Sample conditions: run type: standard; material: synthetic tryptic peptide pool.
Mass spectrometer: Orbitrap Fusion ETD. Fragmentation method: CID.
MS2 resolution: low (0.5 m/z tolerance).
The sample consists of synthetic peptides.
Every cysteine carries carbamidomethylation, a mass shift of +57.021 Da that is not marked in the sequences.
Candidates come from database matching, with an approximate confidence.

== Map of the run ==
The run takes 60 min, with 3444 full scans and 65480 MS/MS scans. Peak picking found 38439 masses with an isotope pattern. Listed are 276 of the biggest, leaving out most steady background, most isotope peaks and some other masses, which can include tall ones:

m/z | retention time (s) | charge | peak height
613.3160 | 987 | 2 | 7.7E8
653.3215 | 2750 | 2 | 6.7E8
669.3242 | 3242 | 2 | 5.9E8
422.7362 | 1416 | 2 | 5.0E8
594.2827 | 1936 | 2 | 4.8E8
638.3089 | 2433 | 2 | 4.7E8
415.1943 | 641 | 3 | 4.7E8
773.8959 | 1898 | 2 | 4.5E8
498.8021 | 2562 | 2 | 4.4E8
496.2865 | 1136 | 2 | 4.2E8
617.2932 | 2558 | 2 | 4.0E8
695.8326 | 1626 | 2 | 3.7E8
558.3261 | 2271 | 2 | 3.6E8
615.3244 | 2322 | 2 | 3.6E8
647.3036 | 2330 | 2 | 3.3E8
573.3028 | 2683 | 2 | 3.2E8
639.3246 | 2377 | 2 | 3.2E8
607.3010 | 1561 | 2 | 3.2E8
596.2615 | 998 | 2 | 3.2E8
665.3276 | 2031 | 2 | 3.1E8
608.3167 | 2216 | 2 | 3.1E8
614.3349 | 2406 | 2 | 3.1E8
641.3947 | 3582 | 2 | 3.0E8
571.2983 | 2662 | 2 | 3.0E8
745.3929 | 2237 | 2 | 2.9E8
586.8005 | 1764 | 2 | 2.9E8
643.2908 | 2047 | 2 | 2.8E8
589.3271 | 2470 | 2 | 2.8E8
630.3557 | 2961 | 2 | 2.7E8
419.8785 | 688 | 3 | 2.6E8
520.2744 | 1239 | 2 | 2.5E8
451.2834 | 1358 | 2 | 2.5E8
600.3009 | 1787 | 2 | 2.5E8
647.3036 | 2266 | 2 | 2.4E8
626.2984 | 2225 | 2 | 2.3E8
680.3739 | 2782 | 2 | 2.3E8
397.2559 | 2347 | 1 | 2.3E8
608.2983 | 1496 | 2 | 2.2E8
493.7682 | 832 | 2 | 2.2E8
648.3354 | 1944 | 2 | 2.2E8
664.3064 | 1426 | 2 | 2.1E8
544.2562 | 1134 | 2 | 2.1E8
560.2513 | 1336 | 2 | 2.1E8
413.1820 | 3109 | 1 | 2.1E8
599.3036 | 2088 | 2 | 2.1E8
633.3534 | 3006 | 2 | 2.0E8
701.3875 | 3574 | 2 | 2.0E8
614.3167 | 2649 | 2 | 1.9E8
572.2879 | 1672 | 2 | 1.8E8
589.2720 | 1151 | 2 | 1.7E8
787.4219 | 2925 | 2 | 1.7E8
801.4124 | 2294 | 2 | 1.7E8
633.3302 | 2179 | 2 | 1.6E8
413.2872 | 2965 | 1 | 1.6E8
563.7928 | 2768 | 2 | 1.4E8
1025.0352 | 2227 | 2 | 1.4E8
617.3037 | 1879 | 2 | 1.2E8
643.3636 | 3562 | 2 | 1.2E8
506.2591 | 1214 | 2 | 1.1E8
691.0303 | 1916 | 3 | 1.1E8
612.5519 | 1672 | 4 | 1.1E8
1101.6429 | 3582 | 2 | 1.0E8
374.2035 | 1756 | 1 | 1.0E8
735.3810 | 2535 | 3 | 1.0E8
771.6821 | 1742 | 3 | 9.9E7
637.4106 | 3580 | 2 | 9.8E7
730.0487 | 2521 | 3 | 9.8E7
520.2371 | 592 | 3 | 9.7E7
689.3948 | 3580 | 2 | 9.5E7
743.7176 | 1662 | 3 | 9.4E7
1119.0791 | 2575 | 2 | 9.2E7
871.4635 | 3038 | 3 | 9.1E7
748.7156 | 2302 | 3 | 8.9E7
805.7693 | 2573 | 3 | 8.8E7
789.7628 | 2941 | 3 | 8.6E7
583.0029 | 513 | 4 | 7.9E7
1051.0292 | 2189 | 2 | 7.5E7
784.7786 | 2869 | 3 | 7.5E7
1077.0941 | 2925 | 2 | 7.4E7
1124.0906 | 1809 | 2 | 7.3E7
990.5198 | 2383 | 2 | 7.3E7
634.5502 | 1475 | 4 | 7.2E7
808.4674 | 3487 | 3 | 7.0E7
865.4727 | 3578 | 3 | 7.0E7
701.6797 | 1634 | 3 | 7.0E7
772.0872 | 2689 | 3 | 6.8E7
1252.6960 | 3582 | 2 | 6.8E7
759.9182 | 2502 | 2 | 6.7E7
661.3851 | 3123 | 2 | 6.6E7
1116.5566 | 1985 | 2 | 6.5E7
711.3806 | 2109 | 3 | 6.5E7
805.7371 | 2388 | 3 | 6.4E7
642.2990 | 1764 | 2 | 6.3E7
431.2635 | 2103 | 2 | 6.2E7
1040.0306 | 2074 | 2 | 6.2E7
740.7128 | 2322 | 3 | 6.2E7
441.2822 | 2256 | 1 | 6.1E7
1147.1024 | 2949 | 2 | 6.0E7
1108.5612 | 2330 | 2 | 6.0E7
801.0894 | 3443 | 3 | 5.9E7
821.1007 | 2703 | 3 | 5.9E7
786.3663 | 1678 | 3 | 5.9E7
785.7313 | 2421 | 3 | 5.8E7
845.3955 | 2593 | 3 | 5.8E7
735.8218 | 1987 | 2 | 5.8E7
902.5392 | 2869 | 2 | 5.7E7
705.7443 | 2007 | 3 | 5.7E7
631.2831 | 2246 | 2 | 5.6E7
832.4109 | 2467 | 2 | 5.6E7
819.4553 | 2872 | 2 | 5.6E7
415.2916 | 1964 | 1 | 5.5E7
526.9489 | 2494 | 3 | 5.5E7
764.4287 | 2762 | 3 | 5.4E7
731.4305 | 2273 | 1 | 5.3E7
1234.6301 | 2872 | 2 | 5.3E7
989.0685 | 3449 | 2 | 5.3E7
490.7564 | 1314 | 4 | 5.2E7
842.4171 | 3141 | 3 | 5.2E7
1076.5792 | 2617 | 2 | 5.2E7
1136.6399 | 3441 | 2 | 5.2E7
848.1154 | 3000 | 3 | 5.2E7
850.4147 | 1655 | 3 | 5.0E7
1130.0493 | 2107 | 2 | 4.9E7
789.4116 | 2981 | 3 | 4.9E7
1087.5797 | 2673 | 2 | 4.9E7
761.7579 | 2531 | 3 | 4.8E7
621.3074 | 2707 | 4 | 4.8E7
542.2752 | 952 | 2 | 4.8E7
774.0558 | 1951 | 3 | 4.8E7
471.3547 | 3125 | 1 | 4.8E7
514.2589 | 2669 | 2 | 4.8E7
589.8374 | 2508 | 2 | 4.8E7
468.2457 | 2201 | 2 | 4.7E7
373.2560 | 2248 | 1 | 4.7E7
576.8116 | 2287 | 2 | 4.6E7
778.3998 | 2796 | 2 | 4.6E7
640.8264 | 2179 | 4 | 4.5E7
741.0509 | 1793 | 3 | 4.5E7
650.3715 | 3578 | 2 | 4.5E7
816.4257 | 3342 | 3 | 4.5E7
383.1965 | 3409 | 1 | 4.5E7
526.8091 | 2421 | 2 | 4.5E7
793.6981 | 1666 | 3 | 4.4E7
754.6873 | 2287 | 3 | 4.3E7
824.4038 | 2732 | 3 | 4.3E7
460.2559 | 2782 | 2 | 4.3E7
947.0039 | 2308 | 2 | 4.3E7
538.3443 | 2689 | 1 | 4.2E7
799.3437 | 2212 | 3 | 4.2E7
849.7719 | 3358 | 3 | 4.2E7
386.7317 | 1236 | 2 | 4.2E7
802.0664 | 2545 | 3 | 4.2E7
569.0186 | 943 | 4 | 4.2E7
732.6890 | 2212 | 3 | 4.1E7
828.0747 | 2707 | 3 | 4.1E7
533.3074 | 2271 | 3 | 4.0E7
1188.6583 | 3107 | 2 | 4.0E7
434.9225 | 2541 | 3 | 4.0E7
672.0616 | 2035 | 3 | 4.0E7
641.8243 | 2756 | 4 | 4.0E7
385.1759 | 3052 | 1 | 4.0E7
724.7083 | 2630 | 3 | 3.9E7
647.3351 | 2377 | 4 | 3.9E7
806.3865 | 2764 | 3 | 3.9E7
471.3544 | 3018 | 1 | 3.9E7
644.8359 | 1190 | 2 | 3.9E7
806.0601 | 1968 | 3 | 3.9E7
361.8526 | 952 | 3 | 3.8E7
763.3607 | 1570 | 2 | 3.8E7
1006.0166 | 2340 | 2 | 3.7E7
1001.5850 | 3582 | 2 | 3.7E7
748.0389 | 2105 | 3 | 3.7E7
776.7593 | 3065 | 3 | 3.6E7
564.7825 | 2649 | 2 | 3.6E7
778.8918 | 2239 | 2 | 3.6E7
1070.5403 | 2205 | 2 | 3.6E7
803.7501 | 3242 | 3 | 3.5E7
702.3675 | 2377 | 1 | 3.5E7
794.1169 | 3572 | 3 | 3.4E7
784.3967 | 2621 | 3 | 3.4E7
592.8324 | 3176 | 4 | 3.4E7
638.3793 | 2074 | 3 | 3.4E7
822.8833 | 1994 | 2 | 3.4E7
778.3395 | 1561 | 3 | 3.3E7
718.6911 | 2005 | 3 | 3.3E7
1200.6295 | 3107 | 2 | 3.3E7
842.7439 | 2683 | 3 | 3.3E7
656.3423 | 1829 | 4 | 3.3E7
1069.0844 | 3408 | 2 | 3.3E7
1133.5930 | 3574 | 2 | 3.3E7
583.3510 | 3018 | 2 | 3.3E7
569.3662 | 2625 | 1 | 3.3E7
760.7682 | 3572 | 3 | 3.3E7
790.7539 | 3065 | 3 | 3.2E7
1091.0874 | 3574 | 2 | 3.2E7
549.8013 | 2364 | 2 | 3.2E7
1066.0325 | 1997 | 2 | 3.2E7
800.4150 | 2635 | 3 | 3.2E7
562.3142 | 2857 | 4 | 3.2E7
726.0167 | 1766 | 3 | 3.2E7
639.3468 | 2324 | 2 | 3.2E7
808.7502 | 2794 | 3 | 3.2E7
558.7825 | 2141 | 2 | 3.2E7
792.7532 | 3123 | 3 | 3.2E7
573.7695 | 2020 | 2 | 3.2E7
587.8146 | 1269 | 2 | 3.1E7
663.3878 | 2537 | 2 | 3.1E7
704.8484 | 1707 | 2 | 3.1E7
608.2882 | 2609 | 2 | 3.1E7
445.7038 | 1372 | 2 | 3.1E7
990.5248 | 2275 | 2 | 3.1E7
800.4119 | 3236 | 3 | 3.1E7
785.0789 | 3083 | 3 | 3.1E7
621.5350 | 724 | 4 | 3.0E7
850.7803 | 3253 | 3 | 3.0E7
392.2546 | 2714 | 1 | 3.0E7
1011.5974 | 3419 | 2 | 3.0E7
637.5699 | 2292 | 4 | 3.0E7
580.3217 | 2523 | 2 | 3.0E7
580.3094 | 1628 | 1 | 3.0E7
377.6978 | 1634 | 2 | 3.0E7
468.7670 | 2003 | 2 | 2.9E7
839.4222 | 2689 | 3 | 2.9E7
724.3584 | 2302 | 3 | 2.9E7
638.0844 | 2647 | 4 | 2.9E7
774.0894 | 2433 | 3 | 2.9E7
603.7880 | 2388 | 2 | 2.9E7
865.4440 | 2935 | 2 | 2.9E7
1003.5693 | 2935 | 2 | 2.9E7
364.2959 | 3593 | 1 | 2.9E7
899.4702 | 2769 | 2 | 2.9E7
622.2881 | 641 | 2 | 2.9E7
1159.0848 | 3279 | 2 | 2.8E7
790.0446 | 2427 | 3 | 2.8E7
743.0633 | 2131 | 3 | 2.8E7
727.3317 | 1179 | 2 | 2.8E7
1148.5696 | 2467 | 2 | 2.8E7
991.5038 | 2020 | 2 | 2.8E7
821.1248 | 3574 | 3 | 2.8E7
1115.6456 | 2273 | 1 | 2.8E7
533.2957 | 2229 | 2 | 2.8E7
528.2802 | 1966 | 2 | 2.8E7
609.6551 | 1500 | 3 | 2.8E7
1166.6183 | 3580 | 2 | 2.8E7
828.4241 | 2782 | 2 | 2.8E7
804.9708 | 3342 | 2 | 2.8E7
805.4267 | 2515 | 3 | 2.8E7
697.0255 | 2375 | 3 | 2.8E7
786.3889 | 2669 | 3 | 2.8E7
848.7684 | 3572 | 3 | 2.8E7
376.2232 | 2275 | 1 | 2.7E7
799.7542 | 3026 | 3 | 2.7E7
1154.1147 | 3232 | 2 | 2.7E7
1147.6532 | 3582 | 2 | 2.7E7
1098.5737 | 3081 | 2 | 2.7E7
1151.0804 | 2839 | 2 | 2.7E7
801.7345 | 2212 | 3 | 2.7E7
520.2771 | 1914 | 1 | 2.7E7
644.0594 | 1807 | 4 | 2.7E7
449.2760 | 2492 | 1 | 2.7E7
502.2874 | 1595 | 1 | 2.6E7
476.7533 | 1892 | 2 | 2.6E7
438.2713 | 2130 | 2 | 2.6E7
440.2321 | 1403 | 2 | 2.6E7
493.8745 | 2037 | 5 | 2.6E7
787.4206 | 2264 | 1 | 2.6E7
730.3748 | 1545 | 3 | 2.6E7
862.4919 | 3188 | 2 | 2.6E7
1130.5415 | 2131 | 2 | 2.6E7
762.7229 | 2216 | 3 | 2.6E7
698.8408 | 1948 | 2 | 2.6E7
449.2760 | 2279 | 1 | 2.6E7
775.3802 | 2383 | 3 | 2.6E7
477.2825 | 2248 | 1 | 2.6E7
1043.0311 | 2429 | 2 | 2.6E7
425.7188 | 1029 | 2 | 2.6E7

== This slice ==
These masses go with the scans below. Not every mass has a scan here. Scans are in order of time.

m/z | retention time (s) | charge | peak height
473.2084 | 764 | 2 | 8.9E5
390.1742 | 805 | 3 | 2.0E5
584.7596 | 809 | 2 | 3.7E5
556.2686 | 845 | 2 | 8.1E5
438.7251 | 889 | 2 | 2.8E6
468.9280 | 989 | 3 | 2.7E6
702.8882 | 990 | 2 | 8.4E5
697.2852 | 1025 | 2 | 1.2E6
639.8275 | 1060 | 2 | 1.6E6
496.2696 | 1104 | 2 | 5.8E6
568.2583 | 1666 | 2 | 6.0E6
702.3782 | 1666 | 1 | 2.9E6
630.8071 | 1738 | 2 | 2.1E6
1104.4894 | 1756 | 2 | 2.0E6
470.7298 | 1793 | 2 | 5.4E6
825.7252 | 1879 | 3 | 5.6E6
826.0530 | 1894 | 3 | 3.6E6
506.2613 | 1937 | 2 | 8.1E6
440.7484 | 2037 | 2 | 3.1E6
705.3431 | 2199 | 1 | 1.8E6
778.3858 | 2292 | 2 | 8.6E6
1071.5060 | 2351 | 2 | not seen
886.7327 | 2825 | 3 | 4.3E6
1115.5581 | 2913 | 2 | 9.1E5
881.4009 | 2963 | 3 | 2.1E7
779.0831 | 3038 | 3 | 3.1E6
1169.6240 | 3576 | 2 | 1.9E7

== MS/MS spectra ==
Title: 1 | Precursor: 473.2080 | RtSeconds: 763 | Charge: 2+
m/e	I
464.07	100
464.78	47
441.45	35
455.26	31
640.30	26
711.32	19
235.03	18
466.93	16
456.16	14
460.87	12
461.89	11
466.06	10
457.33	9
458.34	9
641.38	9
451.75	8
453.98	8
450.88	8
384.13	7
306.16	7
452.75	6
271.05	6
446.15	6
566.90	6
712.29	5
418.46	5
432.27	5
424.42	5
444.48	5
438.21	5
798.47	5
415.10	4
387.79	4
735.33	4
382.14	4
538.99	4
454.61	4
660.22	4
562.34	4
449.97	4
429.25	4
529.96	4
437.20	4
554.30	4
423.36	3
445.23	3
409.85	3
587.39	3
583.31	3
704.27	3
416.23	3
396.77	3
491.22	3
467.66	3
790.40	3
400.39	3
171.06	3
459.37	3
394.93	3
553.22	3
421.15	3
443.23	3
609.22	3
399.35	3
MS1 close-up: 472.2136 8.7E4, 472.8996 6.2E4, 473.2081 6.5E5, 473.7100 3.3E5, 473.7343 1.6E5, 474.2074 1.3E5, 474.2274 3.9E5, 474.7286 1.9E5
Labelled peaks: 271.05 [y2], 384.13 [y3], 455.26 [y4], 583.31 [y5], 640.30 [y6], 711.32 [y7], 235.03 [b2], 306.16 [b3], 491.22 [b5], 562.34 [b6], 790.40 [b8], 437.20 [y4-18], 464.07 [prec-18(2+)], 641.38 [y6 isotope], 712.29 [y7 isotope]
Leading candidate: M(ox)SAGQALDH
Confidence in the match: 0.99

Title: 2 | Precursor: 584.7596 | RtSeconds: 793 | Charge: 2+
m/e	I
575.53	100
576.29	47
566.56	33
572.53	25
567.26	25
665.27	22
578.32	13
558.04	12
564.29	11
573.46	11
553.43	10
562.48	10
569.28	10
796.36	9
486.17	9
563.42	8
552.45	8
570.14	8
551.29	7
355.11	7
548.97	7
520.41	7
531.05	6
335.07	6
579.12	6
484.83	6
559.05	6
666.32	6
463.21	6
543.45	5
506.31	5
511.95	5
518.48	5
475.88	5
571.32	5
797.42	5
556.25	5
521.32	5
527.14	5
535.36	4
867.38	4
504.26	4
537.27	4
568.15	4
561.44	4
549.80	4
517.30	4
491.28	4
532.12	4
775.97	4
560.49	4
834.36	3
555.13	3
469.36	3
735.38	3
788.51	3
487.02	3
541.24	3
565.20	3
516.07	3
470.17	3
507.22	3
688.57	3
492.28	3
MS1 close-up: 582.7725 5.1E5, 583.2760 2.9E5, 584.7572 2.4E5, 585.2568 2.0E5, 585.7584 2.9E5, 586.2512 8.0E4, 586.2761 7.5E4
Labelled peaks: 335.07 [y2], 463.21 [y3], 564.29 [y4], 665.27 [y5], 796.36 [y6], 867.38 [y7], 504.26 [b5], 834.36 [b8], 355.11 [b4-18], 486.17 [b5-18], 575.53 [prec-18(2+)], 487.02 [b5-18 isotope], 565.20 [y4 isotope], 666.32 [y5 isotope], 797.42 [y6 isotope]
Leading candidate: EATAMTTQCR
Confidence in the match: 0.99

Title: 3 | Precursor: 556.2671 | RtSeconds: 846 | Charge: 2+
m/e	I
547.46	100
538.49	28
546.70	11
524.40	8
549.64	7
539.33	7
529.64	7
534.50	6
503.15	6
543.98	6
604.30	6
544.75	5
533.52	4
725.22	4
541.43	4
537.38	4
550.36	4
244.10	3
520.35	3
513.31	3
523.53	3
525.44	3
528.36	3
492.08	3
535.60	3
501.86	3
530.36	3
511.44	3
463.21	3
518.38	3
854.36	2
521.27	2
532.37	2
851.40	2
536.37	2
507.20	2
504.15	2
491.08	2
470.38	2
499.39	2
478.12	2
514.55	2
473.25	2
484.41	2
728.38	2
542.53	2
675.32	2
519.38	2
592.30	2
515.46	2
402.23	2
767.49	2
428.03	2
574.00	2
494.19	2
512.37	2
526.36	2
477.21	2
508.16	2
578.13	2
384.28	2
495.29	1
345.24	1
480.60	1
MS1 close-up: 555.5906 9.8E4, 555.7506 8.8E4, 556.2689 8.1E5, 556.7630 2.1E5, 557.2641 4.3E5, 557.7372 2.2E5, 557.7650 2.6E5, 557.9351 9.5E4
Labelled peaks: 244.10 [y2], 503.15 [y5], 604.30 [y6], 854.36 [y8], 491.08 [b4-17], 851.40 [b8-17], 547.46 [prec-18(2+)], 504.15 [y5 isotope]
Leading candidate: QESYTTGTPK
Confidence in the match: 0.99

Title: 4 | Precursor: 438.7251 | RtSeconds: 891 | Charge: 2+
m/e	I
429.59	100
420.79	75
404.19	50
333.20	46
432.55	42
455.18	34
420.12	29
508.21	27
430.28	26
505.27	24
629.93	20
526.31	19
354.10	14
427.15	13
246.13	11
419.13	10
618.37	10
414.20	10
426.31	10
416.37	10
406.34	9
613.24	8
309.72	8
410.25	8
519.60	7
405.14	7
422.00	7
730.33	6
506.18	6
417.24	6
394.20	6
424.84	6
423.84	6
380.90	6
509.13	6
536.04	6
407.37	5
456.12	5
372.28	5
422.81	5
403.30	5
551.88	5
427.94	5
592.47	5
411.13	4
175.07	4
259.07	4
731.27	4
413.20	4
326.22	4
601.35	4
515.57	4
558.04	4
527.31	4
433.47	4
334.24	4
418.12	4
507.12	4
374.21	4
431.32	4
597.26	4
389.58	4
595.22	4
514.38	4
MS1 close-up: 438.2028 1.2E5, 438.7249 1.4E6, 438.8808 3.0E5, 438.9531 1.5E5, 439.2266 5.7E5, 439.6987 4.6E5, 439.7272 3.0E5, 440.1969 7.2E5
Labelled peaks: 175.07 [y1], 246.13 [y2], 333.20 [y3], 404.19 [y4], 505.27 [y5], 618.37 [y6], 309.72 [y6(2+)], 259.07 [b2], 372.28 [b3], 601.35 [y6-17], 730.33 [y7-17], 354.10 [b3-18], 455.18 [b4-18], 526.31 [b5-18], 613.24 [b6-18], 429.59 [prec-18(2+)], 405.14 [y4 isotope], 456.12 [b4-18 isotope], 506.18 [y5 isotope], 527.31 [b5-18 isotope]
Leading candidate: EELTASAR
Confidence in the match: 0.99

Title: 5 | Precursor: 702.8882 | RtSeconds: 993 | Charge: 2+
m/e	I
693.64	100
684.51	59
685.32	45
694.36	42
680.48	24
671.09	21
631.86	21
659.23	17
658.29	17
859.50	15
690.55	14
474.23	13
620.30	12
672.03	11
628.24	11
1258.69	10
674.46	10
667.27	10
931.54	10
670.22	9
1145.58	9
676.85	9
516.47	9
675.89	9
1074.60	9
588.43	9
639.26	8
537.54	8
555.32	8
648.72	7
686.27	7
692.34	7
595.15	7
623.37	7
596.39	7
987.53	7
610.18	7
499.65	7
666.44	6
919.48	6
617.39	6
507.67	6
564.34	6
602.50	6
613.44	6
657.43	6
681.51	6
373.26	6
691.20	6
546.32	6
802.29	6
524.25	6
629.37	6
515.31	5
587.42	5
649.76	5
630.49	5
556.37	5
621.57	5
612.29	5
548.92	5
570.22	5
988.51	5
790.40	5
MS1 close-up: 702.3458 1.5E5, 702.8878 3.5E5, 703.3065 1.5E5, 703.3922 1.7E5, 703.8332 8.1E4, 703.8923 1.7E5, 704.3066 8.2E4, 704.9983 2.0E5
Labelled peaks: 373.26 [y3], 474.23 [y4], 859.50 [y7], 987.53 [y8], 1074.60 [y9], 588.43 [y10(2+)], 631.86 [y11(2+)], 546.32 [b6], 674.46 [b7], 802.29 [b8], 931.54 [b9], 1145.58 [b11], 1258.69 [b12], 693.64 [prec-18(2+)], 988.51 [y8 isotope]
Leading candidate: AASTSKQQETLIK
Confidence in the match: 0.99

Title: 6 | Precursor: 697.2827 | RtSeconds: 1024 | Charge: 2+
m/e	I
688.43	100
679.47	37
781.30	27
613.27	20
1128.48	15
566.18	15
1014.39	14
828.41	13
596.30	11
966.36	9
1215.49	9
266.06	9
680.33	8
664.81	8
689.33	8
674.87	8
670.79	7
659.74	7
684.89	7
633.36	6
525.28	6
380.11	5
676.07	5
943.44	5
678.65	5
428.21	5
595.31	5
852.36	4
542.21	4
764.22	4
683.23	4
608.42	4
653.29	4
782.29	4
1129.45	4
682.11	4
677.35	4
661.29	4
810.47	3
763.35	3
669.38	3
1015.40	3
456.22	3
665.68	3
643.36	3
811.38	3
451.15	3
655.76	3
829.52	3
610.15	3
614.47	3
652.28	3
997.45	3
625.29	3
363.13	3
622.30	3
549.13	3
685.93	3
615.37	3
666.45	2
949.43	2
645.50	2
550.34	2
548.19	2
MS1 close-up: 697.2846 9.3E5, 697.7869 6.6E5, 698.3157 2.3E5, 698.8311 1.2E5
Labelled peaks: 266.06 [y2], 380.11 [y3], 451.15 [y4], 566.18 [y5], 781.30 [y7], 852.36 [y8], 966.36 [y9], 428.21 [b4], 542.21 [b5], 613.27 [b6], 828.41 [b8], 943.44 [b9], 1014.39 [b10], 1128.48 [b11], 1215.49 [b12], 363.13 [y3-17], 548.19 [y5-18], 549.13 [y5-17], 763.35 [y7-18], 764.22 [y7-17], 525.28 [b5-17], 595.31 [b6-18], 596.30 [b6-17], 683.23 [b7-17], 997.45 [b10-17], 688.43 [prec-18(2+)], 782.29 [y7 isotope], 829.52 [b8 isotope], 1015.40 [b10 isotope], 1129.45 [b11 isotope]
Leading candidate: EGLQNASQDANSC
Confidence in the match: 0.90

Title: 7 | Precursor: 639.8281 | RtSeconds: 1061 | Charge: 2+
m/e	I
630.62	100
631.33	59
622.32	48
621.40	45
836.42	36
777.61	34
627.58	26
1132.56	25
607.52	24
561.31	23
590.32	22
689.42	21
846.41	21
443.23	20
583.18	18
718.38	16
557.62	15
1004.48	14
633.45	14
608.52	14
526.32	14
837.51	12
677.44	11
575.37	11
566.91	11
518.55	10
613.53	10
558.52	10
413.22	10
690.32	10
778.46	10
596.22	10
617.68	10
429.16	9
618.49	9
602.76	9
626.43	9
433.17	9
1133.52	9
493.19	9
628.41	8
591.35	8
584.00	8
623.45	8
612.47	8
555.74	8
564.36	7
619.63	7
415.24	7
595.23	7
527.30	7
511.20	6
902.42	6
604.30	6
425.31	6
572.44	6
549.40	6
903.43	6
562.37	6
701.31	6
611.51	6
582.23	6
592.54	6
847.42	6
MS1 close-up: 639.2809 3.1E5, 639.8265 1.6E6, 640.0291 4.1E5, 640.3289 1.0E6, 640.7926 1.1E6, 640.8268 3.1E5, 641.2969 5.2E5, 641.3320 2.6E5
Labelled peaks: 433.17 [y4], 561.31 [y5], 689.42 [y6], 836.42 [y7], 443.23 [b4], 590.32 [b5], 718.38 [b6], 846.41 [b7], 903.43 [b8], 1004.48 [b9], 1132.56 [b10], 425.31 [b4-18], 572.44 [b5-18], 701.31 [b6-17], 630.62 [prec-18(2+)], 591.35 [b5 isotope], 690.32 [y6 isotope], 837.51 [y7 isotope], 847.42 [b7 isotope]
Leading candidate: KNTVFQQGTQQ
Confidence in the match: 0.99

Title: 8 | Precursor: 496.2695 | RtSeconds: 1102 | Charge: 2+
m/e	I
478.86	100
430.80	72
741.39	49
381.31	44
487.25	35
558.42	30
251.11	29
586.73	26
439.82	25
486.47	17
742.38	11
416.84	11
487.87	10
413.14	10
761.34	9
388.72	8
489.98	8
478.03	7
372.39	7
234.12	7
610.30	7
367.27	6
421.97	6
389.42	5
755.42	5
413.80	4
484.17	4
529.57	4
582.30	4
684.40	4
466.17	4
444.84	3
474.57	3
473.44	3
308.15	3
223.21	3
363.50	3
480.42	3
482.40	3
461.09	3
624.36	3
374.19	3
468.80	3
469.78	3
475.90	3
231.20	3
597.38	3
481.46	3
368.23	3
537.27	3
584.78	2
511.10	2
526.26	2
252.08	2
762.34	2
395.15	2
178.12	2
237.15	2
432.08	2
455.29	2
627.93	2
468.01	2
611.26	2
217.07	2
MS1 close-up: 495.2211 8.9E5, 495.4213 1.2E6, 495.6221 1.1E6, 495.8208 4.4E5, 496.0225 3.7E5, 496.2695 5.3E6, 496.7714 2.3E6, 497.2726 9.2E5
Labelled peaks: 231.20 [y2], 455.29 [y4], 526.26 [y5], 597.38 [y6], 684.40 [y7], 741.39 [y8], 439.82 [y9(2+)], 251.11 [b2], 308.15 [b3], 395.15 [b4], 466.17 [b5], 537.27 [b6], 624.36 [b7], 761.34 [b8], 381.31 [b8(2+)], 223.21 [a2], 367.27 [a4], 430.80 [b9(2+) or y9-18(2+)], 487.25 [prec-18(2+)], 742.38 [y8 isotope], 762.34 [b8 isotope]
Leading candidate: LHGSAASHVL
Confidence in the match: 0.99

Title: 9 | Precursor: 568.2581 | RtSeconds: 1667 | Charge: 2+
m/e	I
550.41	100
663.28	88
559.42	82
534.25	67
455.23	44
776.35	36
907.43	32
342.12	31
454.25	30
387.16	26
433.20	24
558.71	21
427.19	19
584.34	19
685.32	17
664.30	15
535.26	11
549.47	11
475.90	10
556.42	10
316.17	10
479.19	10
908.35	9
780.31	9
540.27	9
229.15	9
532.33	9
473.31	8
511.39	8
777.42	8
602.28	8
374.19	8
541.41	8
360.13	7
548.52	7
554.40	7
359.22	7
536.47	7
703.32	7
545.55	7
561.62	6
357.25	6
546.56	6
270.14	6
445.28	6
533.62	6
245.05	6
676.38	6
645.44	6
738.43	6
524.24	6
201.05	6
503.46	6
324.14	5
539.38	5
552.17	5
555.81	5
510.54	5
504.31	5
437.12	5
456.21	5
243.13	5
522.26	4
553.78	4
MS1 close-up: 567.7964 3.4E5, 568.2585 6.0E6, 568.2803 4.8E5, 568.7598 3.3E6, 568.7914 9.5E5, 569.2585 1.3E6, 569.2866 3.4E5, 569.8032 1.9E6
Labelled peaks: 270.14 [y2], 433.20 [y3], 534.25 [y4], 663.28 [y5], 776.35 [y6], 907.43 [y7], 454.25 [y7(2+)], 229.15 [b2], 360.13 [b3], 473.31 [b4], 602.28 [b5], 703.32 [b6], 342.12 [b3-18], 455.23 [b4-18], 584.34 [b5-18], 685.32 [b6-18], 201.05 [a2], 559.42 [prec-18(2+)], 456.21 [b4-18 isotope], 535.26 [y4 isotope], 664.30 [y5 isotope], 777.42 [y6 isotope], 908.35 [y7 isotope]
Leading candidate: EVMLETYNH
Confidence in the match: 0.99

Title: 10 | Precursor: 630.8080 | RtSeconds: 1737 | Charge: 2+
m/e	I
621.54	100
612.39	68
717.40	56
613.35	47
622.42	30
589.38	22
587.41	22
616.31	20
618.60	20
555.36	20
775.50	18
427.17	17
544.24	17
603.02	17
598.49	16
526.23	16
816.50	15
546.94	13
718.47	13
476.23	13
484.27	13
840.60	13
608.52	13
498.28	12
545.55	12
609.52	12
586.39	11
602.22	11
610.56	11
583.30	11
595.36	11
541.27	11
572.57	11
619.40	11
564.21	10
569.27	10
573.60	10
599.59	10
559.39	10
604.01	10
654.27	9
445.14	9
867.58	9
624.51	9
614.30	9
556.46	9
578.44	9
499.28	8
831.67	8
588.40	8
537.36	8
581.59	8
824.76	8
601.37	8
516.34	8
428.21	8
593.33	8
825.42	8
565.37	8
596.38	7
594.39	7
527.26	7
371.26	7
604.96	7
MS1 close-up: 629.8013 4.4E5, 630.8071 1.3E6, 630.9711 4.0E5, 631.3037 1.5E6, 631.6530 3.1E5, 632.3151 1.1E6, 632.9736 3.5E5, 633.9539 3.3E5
Labelled peaks: 476.23 [y4], 589.38 [y5], 717.40 [y7], 816.50 [y8], 445.14 [b4], 544.24 [b5], 601.37 [b6], 427.17 [b4-18], 526.23 [b5-18], 654.27 [b7-18], 516.34 [a5], 621.54 [prec-18(2+)], 718.47 [y7 isotope]
Leading candidate: EEDAVGALTEAR
Confidence in the match: 0.90

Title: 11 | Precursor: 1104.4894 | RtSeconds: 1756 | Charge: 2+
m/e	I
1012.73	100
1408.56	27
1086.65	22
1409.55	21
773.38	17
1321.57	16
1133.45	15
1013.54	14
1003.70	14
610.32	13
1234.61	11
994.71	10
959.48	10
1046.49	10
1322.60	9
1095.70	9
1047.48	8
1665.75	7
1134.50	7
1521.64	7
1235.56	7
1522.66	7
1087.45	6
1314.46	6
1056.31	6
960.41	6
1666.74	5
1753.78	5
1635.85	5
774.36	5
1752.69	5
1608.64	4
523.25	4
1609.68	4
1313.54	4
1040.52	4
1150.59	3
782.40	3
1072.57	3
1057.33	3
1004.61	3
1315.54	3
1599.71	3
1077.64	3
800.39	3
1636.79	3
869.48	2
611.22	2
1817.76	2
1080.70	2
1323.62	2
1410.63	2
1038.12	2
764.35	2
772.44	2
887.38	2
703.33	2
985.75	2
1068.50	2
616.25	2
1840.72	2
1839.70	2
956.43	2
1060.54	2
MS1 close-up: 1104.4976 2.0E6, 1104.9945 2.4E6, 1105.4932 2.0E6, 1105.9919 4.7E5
Labelled peaks: 523.25 [y5], 610.32 [y6], 773.38 [y7], 959.48 [y8], 1046.49 [y9], 1133.45 [y10], 1234.61 [y11], 1321.57 [y12], 1408.56 [y13], 1521.64 [y14], 1608.64 [y15], 1665.75 [y16], 1012.73 [y20(2+)], 800.39 [b9], 887.38 [b10], 1003.70 [y20-18(2+)], 782.40 [b9-18], 869.48 [b10-18], 956.43 [b11-18], 772.44 [a9], 1095.70 [prec-18(2+)], 611.22 [y6 isotope], 774.36 [y7 isotope], 960.41 [y8 isotope], 1047.48 [y9 isotope], 1134.50 [y10 isotope], 1235.56 [y11 isotope], 1322.60 [y12 isotope], 1409.55 [y13 isotope], 1522.66 [y14 isotope], 1609.68 [y15 isotope], 1666.74 [y16 isotope]
Leading candidate: PSPSSSGSLSSTSSWYSSSSSR
Confidence in the match: 0.99

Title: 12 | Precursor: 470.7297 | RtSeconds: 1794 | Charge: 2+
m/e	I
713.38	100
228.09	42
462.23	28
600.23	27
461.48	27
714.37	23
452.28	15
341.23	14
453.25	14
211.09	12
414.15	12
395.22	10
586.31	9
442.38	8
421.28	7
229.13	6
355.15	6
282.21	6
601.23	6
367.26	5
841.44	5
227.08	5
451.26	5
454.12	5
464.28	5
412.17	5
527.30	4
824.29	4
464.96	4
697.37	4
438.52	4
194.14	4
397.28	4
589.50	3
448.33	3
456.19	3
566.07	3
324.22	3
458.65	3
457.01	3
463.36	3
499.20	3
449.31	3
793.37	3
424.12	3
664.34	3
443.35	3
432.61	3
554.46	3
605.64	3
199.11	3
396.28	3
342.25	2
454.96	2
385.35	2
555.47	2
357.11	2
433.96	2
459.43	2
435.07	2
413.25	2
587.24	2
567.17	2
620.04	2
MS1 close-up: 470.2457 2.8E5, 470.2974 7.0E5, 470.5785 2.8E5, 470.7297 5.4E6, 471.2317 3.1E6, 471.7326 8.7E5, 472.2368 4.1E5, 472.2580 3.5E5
Labelled peaks: 414.15 [y3], 600.23 [y4], 713.38 [y5], 841.44 [y6], 228.09 [b2], 341.23 [b3], 527.30 [b4], 664.34 [b5], 793.37 [b6], 211.09 [b2-17], 324.22 [b3-17], 461.48 [prec-18(2+)], 601.23 [y4 isotope], 714.37 [y5 isotope]
Leading candidate: VQLWHEE
Confidence in the match: 0.99

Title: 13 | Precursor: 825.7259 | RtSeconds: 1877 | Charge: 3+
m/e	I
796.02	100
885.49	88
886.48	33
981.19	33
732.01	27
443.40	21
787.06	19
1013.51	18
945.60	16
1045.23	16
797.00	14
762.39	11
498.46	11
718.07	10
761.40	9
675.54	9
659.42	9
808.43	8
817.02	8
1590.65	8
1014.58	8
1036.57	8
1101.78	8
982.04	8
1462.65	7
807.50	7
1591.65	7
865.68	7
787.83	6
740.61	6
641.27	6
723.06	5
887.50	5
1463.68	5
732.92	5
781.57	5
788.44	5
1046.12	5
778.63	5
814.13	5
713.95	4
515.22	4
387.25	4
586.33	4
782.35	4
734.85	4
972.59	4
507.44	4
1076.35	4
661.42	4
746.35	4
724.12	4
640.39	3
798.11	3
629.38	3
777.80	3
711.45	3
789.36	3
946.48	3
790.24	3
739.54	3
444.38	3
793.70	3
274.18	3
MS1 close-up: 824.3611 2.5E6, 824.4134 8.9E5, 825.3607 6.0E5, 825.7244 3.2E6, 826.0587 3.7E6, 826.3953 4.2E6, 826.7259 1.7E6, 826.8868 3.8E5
Labelled peaks: 659.42 [y6], 788.44 [y7], 885.49 [y8], 443.40 [y8(2+)], 1013.51 [y9], 507.44 [y9(2+)], 713.95 [y12(2+)], 778.63 [y13(2+)], 865.68 [y15(2+)], 945.60 [y16(2+)], 981.19 [y17(2+)], 1101.78 [y19(2+)], 274.18 [b3], 515.22 [b5], 586.33 [b6], 746.35 [b7], 675.54 [b12(2+)], 1462.65 [b13], 732.01 [b13(2+)], 1590.65 [b14], 796.02 [b14(2+)], 787.06 [b14-18(2+)], 1045.23 [y18(2+) or b19(2+)], 789.36 [y7 isotope], 886.48 [y8 isotope], 1014.58 [y9 isotope], 1463.68 [b13 isotope], 1591.65 [b14 isotope]
Leading candidate: SGELQACSSEHYLQPETNGVIR
Confidence in the match: 0.99

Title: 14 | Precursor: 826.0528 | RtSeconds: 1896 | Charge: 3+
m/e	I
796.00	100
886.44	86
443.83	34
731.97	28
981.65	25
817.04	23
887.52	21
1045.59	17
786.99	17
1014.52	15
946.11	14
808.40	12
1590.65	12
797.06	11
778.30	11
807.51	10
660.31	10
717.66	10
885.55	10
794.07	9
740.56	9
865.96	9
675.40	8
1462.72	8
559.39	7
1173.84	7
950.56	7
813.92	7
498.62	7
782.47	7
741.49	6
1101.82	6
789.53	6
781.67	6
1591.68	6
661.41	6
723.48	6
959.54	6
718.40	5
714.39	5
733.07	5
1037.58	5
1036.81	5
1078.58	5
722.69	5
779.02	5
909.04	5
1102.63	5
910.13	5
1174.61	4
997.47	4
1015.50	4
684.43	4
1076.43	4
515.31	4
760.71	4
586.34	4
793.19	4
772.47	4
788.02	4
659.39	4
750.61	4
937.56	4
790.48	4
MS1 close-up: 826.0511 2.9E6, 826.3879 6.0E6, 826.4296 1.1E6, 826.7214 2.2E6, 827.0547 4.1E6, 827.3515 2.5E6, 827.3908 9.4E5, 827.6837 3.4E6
Against scan 13, the neutral mass is about 0.98 Da heavier. Shared peaks include that scan's b13(2+), b14, b14(2+), y8(2+), y12(2+), y13(2+), y15(2+) and y17(2+).
Labelled peaks: 559.39 [y5], 660.31 [y6], 789.53 [y7], 886.44 [y8], 443.83 [y8(2+)], 1014.52 [y9], 714.39 [y12(2+)], 779.02 [y13(2+)], 865.96 [y15(2+)], 946.11 [y16(2+)], 981.65 [y17(2+)], 778.30 [y20(3+)], 515.31 [b5], 586.34 [b6], 675.40 [b12(2+)], 1462.72 [b13], 731.97 [b13(2+)], 1590.65 [b14], 796.00 [b14(2+)], 909.04 [b16(2+)], 959.54 [b17(2+)], 997.47 [y9-17], 786.99 [b14-18(2+)], 1045.59 [y18(2+) or b19(2+)], 790.48 [y7 isotope], 887.52 [y8 isotope], 1015.50 [y9 isotope], 1591.68 [b14 isotope]
Leading candidate: SGELQACSSEHYLQPETN(deam)GVIR
Confidence in the match: 0.70

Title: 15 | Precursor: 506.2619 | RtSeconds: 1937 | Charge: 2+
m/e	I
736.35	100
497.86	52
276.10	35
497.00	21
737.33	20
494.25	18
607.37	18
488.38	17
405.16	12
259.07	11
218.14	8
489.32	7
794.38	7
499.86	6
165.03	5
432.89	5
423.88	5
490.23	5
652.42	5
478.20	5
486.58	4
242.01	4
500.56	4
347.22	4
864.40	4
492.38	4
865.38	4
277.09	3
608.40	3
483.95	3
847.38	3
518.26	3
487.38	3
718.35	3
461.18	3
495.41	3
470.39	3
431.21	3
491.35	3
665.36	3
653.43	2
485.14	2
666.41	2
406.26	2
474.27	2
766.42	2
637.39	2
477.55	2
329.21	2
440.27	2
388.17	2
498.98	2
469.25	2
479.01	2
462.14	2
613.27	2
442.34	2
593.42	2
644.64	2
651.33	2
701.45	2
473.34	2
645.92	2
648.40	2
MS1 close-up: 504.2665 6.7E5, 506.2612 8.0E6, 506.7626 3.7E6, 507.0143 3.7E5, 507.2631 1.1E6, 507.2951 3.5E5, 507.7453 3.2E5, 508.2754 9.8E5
Labelled peaks: 218.14 [y2], 347.22 [y3], 494.25 [y4], 607.37 [y5], 736.35 [y6], 864.40 [y7], 276.10 [b2], 405.16 [b3], 518.26 [b4], 665.36 [b5], 794.38 [b6], 329.21 [y3-18], 718.35 [y6-18], 259.07 [b2-17], 388.17 [b3-17], 497.00 [prec-18(2+)], 406.26 [b3 isotope], 495.41 [y4 isotope], 608.40 [y5 isotope], 737.33 [y6 isotope]
Leading candidate: FQEIFEAK
Confidence in the match: 0.99

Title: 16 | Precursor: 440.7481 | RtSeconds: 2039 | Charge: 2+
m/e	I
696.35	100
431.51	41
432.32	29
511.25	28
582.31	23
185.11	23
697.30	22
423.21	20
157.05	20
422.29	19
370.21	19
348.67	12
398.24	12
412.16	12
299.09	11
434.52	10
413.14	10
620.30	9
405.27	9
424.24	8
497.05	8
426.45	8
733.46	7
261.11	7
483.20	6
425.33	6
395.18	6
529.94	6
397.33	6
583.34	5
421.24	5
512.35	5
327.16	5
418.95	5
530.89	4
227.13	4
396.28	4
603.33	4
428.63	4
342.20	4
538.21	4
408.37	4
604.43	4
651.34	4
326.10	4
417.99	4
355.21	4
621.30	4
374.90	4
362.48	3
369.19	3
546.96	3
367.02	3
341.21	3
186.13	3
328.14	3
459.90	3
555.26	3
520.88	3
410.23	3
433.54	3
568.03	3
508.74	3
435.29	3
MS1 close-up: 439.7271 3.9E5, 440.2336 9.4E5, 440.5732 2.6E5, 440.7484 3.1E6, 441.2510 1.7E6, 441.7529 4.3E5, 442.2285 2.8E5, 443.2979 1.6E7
Labelled peaks: 261.11 [y2], 398.24 [y3], 511.25 [y4], 582.31 [y5], 696.35 [y6], 348.67 [y6(2+)], 405.27 [y7(2+)], 185.11 [b2], 299.09 [b3], 370.21 [b4], 483.20 [b5], 620.30 [b6], 733.46 [b7], 603.33 [b6-17], 157.05 [a2], 342.20 [a4], 431.51 [prec-18(2+)], 512.35 [y4 isotope], 583.34 [y5 isotope], 621.30 [b6 isotope], 697.30 [y6 isotope]
Leading candidate: ALNALHLE
Confidence in the match: 0.99

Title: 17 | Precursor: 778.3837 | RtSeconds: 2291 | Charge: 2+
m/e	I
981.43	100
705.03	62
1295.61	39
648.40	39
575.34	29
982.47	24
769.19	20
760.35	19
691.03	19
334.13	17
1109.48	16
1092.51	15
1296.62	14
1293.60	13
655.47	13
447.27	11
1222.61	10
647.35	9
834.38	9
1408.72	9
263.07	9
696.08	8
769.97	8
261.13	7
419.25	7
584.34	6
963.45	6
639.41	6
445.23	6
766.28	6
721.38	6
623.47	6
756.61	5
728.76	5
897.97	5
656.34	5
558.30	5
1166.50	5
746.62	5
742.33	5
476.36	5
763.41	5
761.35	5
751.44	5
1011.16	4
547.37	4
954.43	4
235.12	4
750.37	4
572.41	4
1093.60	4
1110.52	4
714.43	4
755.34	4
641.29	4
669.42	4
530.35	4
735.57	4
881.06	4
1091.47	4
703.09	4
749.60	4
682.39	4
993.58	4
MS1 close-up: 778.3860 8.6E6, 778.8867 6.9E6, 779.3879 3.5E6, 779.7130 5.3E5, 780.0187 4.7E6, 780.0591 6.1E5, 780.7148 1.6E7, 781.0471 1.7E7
Labelled peaks: 261.13 [y2], 981.43 [y8], 1109.48 [y9], 1222.61 [y10], 1293.60 [y11], 647.35 [y11(2+)], 263.07 [b2], 334.13 [b3], 447.27 [b4], 575.34 [b5], 1166.50 [b10], 1295.61 [b11], 648.40 [b11(2+)], 1408.72 [b12], 705.03 [b12(2+)], 963.45 [y8-18], 1091.47 [y9-18], 1092.51 [y9-17], 558.30 [b5-17], 655.47 [b6-17], 235.12 [a2], 419.25 [a4], 547.37 [a5], 769.19 [prec-18(2+)], 982.47 [y8 isotope], 1093.60 [y9-17 isotope], 1110.52 [y9 isotope], 1296.62 [b11 isotope]
Leading candidate: VYALQPLDHEELE
Confidence in the match: 0.99

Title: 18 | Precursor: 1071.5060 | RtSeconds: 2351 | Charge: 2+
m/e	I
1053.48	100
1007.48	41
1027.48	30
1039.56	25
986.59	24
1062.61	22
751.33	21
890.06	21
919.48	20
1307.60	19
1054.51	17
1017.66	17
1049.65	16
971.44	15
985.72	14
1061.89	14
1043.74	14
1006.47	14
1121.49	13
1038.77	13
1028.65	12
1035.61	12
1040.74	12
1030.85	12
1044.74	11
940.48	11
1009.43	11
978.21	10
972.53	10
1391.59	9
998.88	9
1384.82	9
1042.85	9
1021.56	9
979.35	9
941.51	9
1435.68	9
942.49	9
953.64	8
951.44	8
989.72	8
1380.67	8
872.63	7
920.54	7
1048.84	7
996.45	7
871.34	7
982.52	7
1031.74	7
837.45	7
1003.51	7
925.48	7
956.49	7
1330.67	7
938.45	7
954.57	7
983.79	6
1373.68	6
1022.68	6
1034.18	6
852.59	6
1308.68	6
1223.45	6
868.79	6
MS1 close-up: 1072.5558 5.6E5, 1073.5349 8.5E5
Labelled peaks: 751.33 [y6], 919.48 [y8], 1006.47 [y9], 1121.49 [y10], 1307.60 [y11], 1435.68 [y12], 1021.56 [b8], 1223.45 [b10], 1391.59 [b12], 1003.51 [b8-18], 1373.68 [b12-18], 1062.61 [prec-18(2+)], 920.54 [y8 isotope], 1022.68 [b8 isotope], 1308.68 [y11 isotope]
Leading candidate: EIYTSLQWDSPAPDTYQK
Confidence in the match: 0.90

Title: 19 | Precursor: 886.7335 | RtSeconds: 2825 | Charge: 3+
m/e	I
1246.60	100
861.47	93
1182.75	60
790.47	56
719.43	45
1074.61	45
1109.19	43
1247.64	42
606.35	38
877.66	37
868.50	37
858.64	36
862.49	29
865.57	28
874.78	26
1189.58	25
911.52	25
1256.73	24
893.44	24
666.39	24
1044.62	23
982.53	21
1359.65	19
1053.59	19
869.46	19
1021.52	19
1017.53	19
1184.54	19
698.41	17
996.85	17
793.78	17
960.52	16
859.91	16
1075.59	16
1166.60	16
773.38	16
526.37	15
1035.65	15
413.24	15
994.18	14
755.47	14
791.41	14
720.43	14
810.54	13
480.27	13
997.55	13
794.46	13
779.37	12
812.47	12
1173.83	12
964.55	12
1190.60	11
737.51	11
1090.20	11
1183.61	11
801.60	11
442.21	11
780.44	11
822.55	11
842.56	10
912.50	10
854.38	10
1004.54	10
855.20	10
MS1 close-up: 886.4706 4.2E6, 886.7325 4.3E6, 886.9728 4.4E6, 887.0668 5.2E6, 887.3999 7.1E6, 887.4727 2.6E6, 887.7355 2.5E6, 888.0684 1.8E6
Labelled peaks: 480.27 [y4], 666.39 [y5], 779.37 [y6], 893.44 [y7], 1021.52 [y8], 1184.54 [y9], 994.18 [y16(2+)], 1044.62 [y17(2+)], 1109.19 [y18(2+)], 1182.75 [y19(2+)], 442.21 [b3], 996.85 [b16(2+)], 1090.20 [b17(2+)], 1256.73 [b20(2+)], 1004.54 [y8-17], 1166.60 [y9-18], 810.54 [b13-18(2+)]
Leading candidate: M(ox)FFETNENKDTTYQNLWDAFK
Confidence in the match: 0.99

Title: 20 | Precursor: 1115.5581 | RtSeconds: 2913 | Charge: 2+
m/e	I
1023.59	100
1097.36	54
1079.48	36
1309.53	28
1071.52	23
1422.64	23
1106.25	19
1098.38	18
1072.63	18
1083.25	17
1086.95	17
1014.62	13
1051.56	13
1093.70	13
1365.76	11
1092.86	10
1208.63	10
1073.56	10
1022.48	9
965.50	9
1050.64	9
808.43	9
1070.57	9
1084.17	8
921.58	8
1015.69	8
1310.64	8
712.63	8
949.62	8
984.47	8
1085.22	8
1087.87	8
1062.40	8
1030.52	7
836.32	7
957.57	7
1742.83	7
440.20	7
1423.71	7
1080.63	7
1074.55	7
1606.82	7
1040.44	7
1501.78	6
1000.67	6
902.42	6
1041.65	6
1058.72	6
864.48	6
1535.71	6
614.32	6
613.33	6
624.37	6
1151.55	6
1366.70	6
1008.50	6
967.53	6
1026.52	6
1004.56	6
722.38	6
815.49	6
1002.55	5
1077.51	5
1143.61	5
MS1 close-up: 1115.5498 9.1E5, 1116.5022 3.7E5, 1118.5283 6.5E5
Labelled peaks: 722.38 [y6], 836.32 [y7], 965.50 [y8], 1022.48 [y9], 1079.48 [y10], 1309.53 [y12], 1422.64 [y13], 1535.71 [y14], 1606.82 [y15], 1023.59 [y20(2+)], 624.37 [b7], 808.43 [b9], 921.58 [b10], 1151.55 [b12], 1208.63 [b13], 1742.83 [b18], 1062.40 [y10-17], 1014.62 [y20-18(2+)], 1004.56 [b11-18], 1080.63 [y10 isotope], 1310.64 [y12 isotope], 1423.71 [y13 isotope]
Leading candidate: ALPGGLDAIITEGGENFSQGQR
Confidence in the match: 0.99

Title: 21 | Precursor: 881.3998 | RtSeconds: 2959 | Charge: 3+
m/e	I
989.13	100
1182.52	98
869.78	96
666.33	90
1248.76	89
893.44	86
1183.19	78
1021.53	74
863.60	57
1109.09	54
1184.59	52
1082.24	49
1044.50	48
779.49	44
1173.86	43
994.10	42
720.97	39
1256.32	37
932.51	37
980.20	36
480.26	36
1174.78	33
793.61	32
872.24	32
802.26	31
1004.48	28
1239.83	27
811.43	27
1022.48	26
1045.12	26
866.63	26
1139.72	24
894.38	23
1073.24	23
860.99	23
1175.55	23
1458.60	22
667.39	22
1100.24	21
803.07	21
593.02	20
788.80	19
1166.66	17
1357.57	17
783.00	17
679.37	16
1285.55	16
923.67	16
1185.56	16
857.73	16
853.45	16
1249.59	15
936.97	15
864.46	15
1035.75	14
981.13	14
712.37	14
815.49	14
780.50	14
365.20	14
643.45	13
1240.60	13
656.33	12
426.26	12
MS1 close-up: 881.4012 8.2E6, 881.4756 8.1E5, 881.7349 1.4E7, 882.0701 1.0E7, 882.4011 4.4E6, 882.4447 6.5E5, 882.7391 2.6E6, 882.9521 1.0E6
Against scan 19, this peptide measures about 16.00 Da lighter. Recurring here: that scan's y6, y7, y8, y9, y16(2+), y17(2+), y18(2+) and y19(2+). Shifted by that mass, divided by the ion's charge: that scan's b3 to 426.26, b16(2+) to 989.13, b17(2+) to 1082.24, b20(2+) to 1248.76.
Labelled peaks: 365.20 [y3], 480.26 [y4], 666.33 [y5], 779.49 [y6], 893.44 [y7], 1021.53 [y8], 1184.59 [y9], 593.02 [y9(2+)], 1285.55 [y10], 643.45 [y10(2+)], 815.49 [y13(2+)], 872.24 [y14(2+)], 936.97 [y15(2+)], 994.10 [y16(2+)], 1044.50 [y17(2+)], 1109.09 [y18(2+)], 1182.52 [y19(2+)], 788.80 [y19(3+)], 1256.32 [y20(2+)], 426.26 [b3], 656.33 [b5], 1357.57 [b11], 679.37 [b11(2+)], 1458.60 [b12], 811.43 [b13(2+)], 932.51 [b15(2+)], 989.13 [b16(2+)], 1082.24 [b17(2+)], 1139.72 [b18(2+)], 1248.76 [b20(2+)], 1004.48 [y8-17], 1100.24 [y18-18(2+)], 720.97 [b12-18(2+)], 667.39 [y5 isotope], 780.50 [y6 isotope], 894.38 [y7 isotope], 1022.48 [y8 isotope], 1185.56 [y9 isotope]
Leading candidate: MFFETNENKDTTYQNLWDAFK
Confidence in the match: 0.99

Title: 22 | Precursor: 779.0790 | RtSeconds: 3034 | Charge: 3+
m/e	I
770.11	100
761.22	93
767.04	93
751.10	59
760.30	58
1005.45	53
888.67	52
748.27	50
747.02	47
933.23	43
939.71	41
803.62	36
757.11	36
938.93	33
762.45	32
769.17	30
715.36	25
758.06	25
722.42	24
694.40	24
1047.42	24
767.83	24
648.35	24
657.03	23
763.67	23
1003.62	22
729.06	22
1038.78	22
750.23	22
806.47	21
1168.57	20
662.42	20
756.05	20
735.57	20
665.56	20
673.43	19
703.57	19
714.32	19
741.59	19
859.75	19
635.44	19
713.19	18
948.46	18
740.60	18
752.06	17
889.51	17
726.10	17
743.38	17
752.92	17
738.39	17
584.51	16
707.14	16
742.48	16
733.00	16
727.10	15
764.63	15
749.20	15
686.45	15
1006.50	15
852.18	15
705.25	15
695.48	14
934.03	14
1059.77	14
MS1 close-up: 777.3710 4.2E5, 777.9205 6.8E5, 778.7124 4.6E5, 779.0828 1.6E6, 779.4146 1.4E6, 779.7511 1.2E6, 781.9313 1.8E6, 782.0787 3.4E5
Labelled peaks: 748.27 [y6], 948.46 [y8], 1005.45 [y9], 1168.57 [y10], 635.44 [y11(2+)], 1047.42 [y19(2+)], 694.40 [b13(2+)], 852.18 [b16(2+)], 749.20 [y6 isotope], 1006.50 [y9 isotope]
Leading candidate: LKSPLETLALTYGSLDEEDLK
Confidence in the match: 0.99

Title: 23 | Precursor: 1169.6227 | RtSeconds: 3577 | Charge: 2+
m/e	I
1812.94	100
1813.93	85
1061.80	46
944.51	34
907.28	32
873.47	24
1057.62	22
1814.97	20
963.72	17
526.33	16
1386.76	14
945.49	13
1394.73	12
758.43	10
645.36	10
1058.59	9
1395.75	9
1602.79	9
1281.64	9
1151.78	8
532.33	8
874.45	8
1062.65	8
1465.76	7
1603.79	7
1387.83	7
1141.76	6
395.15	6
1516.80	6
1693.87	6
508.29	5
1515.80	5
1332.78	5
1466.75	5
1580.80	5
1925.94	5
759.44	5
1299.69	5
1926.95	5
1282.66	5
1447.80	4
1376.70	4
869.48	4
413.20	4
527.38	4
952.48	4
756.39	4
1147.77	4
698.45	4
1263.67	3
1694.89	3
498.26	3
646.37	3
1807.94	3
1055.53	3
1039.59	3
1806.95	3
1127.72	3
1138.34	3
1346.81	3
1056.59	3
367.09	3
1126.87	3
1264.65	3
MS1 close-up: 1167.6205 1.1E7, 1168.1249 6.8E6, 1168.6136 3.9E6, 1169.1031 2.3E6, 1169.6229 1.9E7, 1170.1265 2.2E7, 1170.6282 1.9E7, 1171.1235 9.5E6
Labelled peaks: 532.33 [y4], 645.36 [y5], 758.43 [y6], 873.47 [y7], 944.51 [y8], 1057.62 [y9], 1299.69 [y11], 1386.76 [y12], 1515.80 [y13], 1602.79 [y14], 1812.94 [y16], 907.28 [y16(2+)], 1925.94 [y17], 963.72 [y17(2+)], 1061.80 [y19(2+)], 413.20 [b4], 526.33 [b5], 952.48 [b9], 1281.64 [b12], 1394.73 [b13], 1465.76 [b14], 1580.80 [b15], 1693.87 [b16], 1806.95 [b17], 395.15 [b4-18], 508.29 [b5-18], 1263.67 [b12-18], 1376.70 [b13-18], 1447.80 [b14-18], 498.26 [a5], 527.38 [b5 isotope], 646.37 [y5 isotope], 759.44 [y6 isotope], 874.45 [y7 isotope], 945.49 [y8 isotope], 1058.59 [y9 isotope], 1387.83 [y12 isotope], 1395.75 [b13 isotope], 1466.75 [b14 isotope], 1516.80 [y13 isotope], 1603.79 [y14 isotope], 1694.89 [b16 isotope], 1807.94 [b17 isotope], 1813.93 [y16 isotope], 1926.95 [y17 isotope]
Leading candidate: ESPVIPLSESELLADILEEVR
Confidence in the match: 0.99

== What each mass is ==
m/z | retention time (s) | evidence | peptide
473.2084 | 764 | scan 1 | M(ox)SAGQALDH
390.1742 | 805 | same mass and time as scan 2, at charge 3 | EATAMTTQCR
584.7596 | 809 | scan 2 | EATAMTTQCR
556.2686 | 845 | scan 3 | QESYTTGTPK
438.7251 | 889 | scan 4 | EELTASAR
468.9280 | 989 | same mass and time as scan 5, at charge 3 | AASTSKQQETLIK
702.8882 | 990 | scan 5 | AASTSKQQETLIK
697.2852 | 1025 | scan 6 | EGLQNASQDANSC
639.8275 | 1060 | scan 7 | KNTVFQQGTQQ
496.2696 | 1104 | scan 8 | LHGSAASHVL
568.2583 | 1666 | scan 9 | EVMLETYNH
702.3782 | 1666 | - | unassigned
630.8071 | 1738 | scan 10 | EEDAVGALTEAR
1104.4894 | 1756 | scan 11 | PSPSSSGSLSSTSSWYSSSSSR
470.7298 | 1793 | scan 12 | VQLWHEE
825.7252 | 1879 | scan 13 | SGELQACSSEHYLQPETNGVIR
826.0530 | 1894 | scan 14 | SGELQACSSEHYLQPETN(deam)GVIR (uncertain)
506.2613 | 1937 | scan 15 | FQEIFEAK
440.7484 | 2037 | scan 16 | ALNALHLE
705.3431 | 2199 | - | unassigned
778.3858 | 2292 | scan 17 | VYALQPLDHEELE
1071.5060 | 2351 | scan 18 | EIYTSLQWDSPAPDTYQK
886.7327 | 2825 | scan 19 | M(ox)FFETNENKDTTYQNLWDAFK
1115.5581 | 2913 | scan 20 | ALPGGLDAIITEGGENFSQGQR
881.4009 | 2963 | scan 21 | MFFETNENKDTTYQNLWDAFK
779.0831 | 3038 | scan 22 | LKSPLETLALTYGSLDEEDLK
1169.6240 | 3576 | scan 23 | ESPVIPLSESELLADILEEVR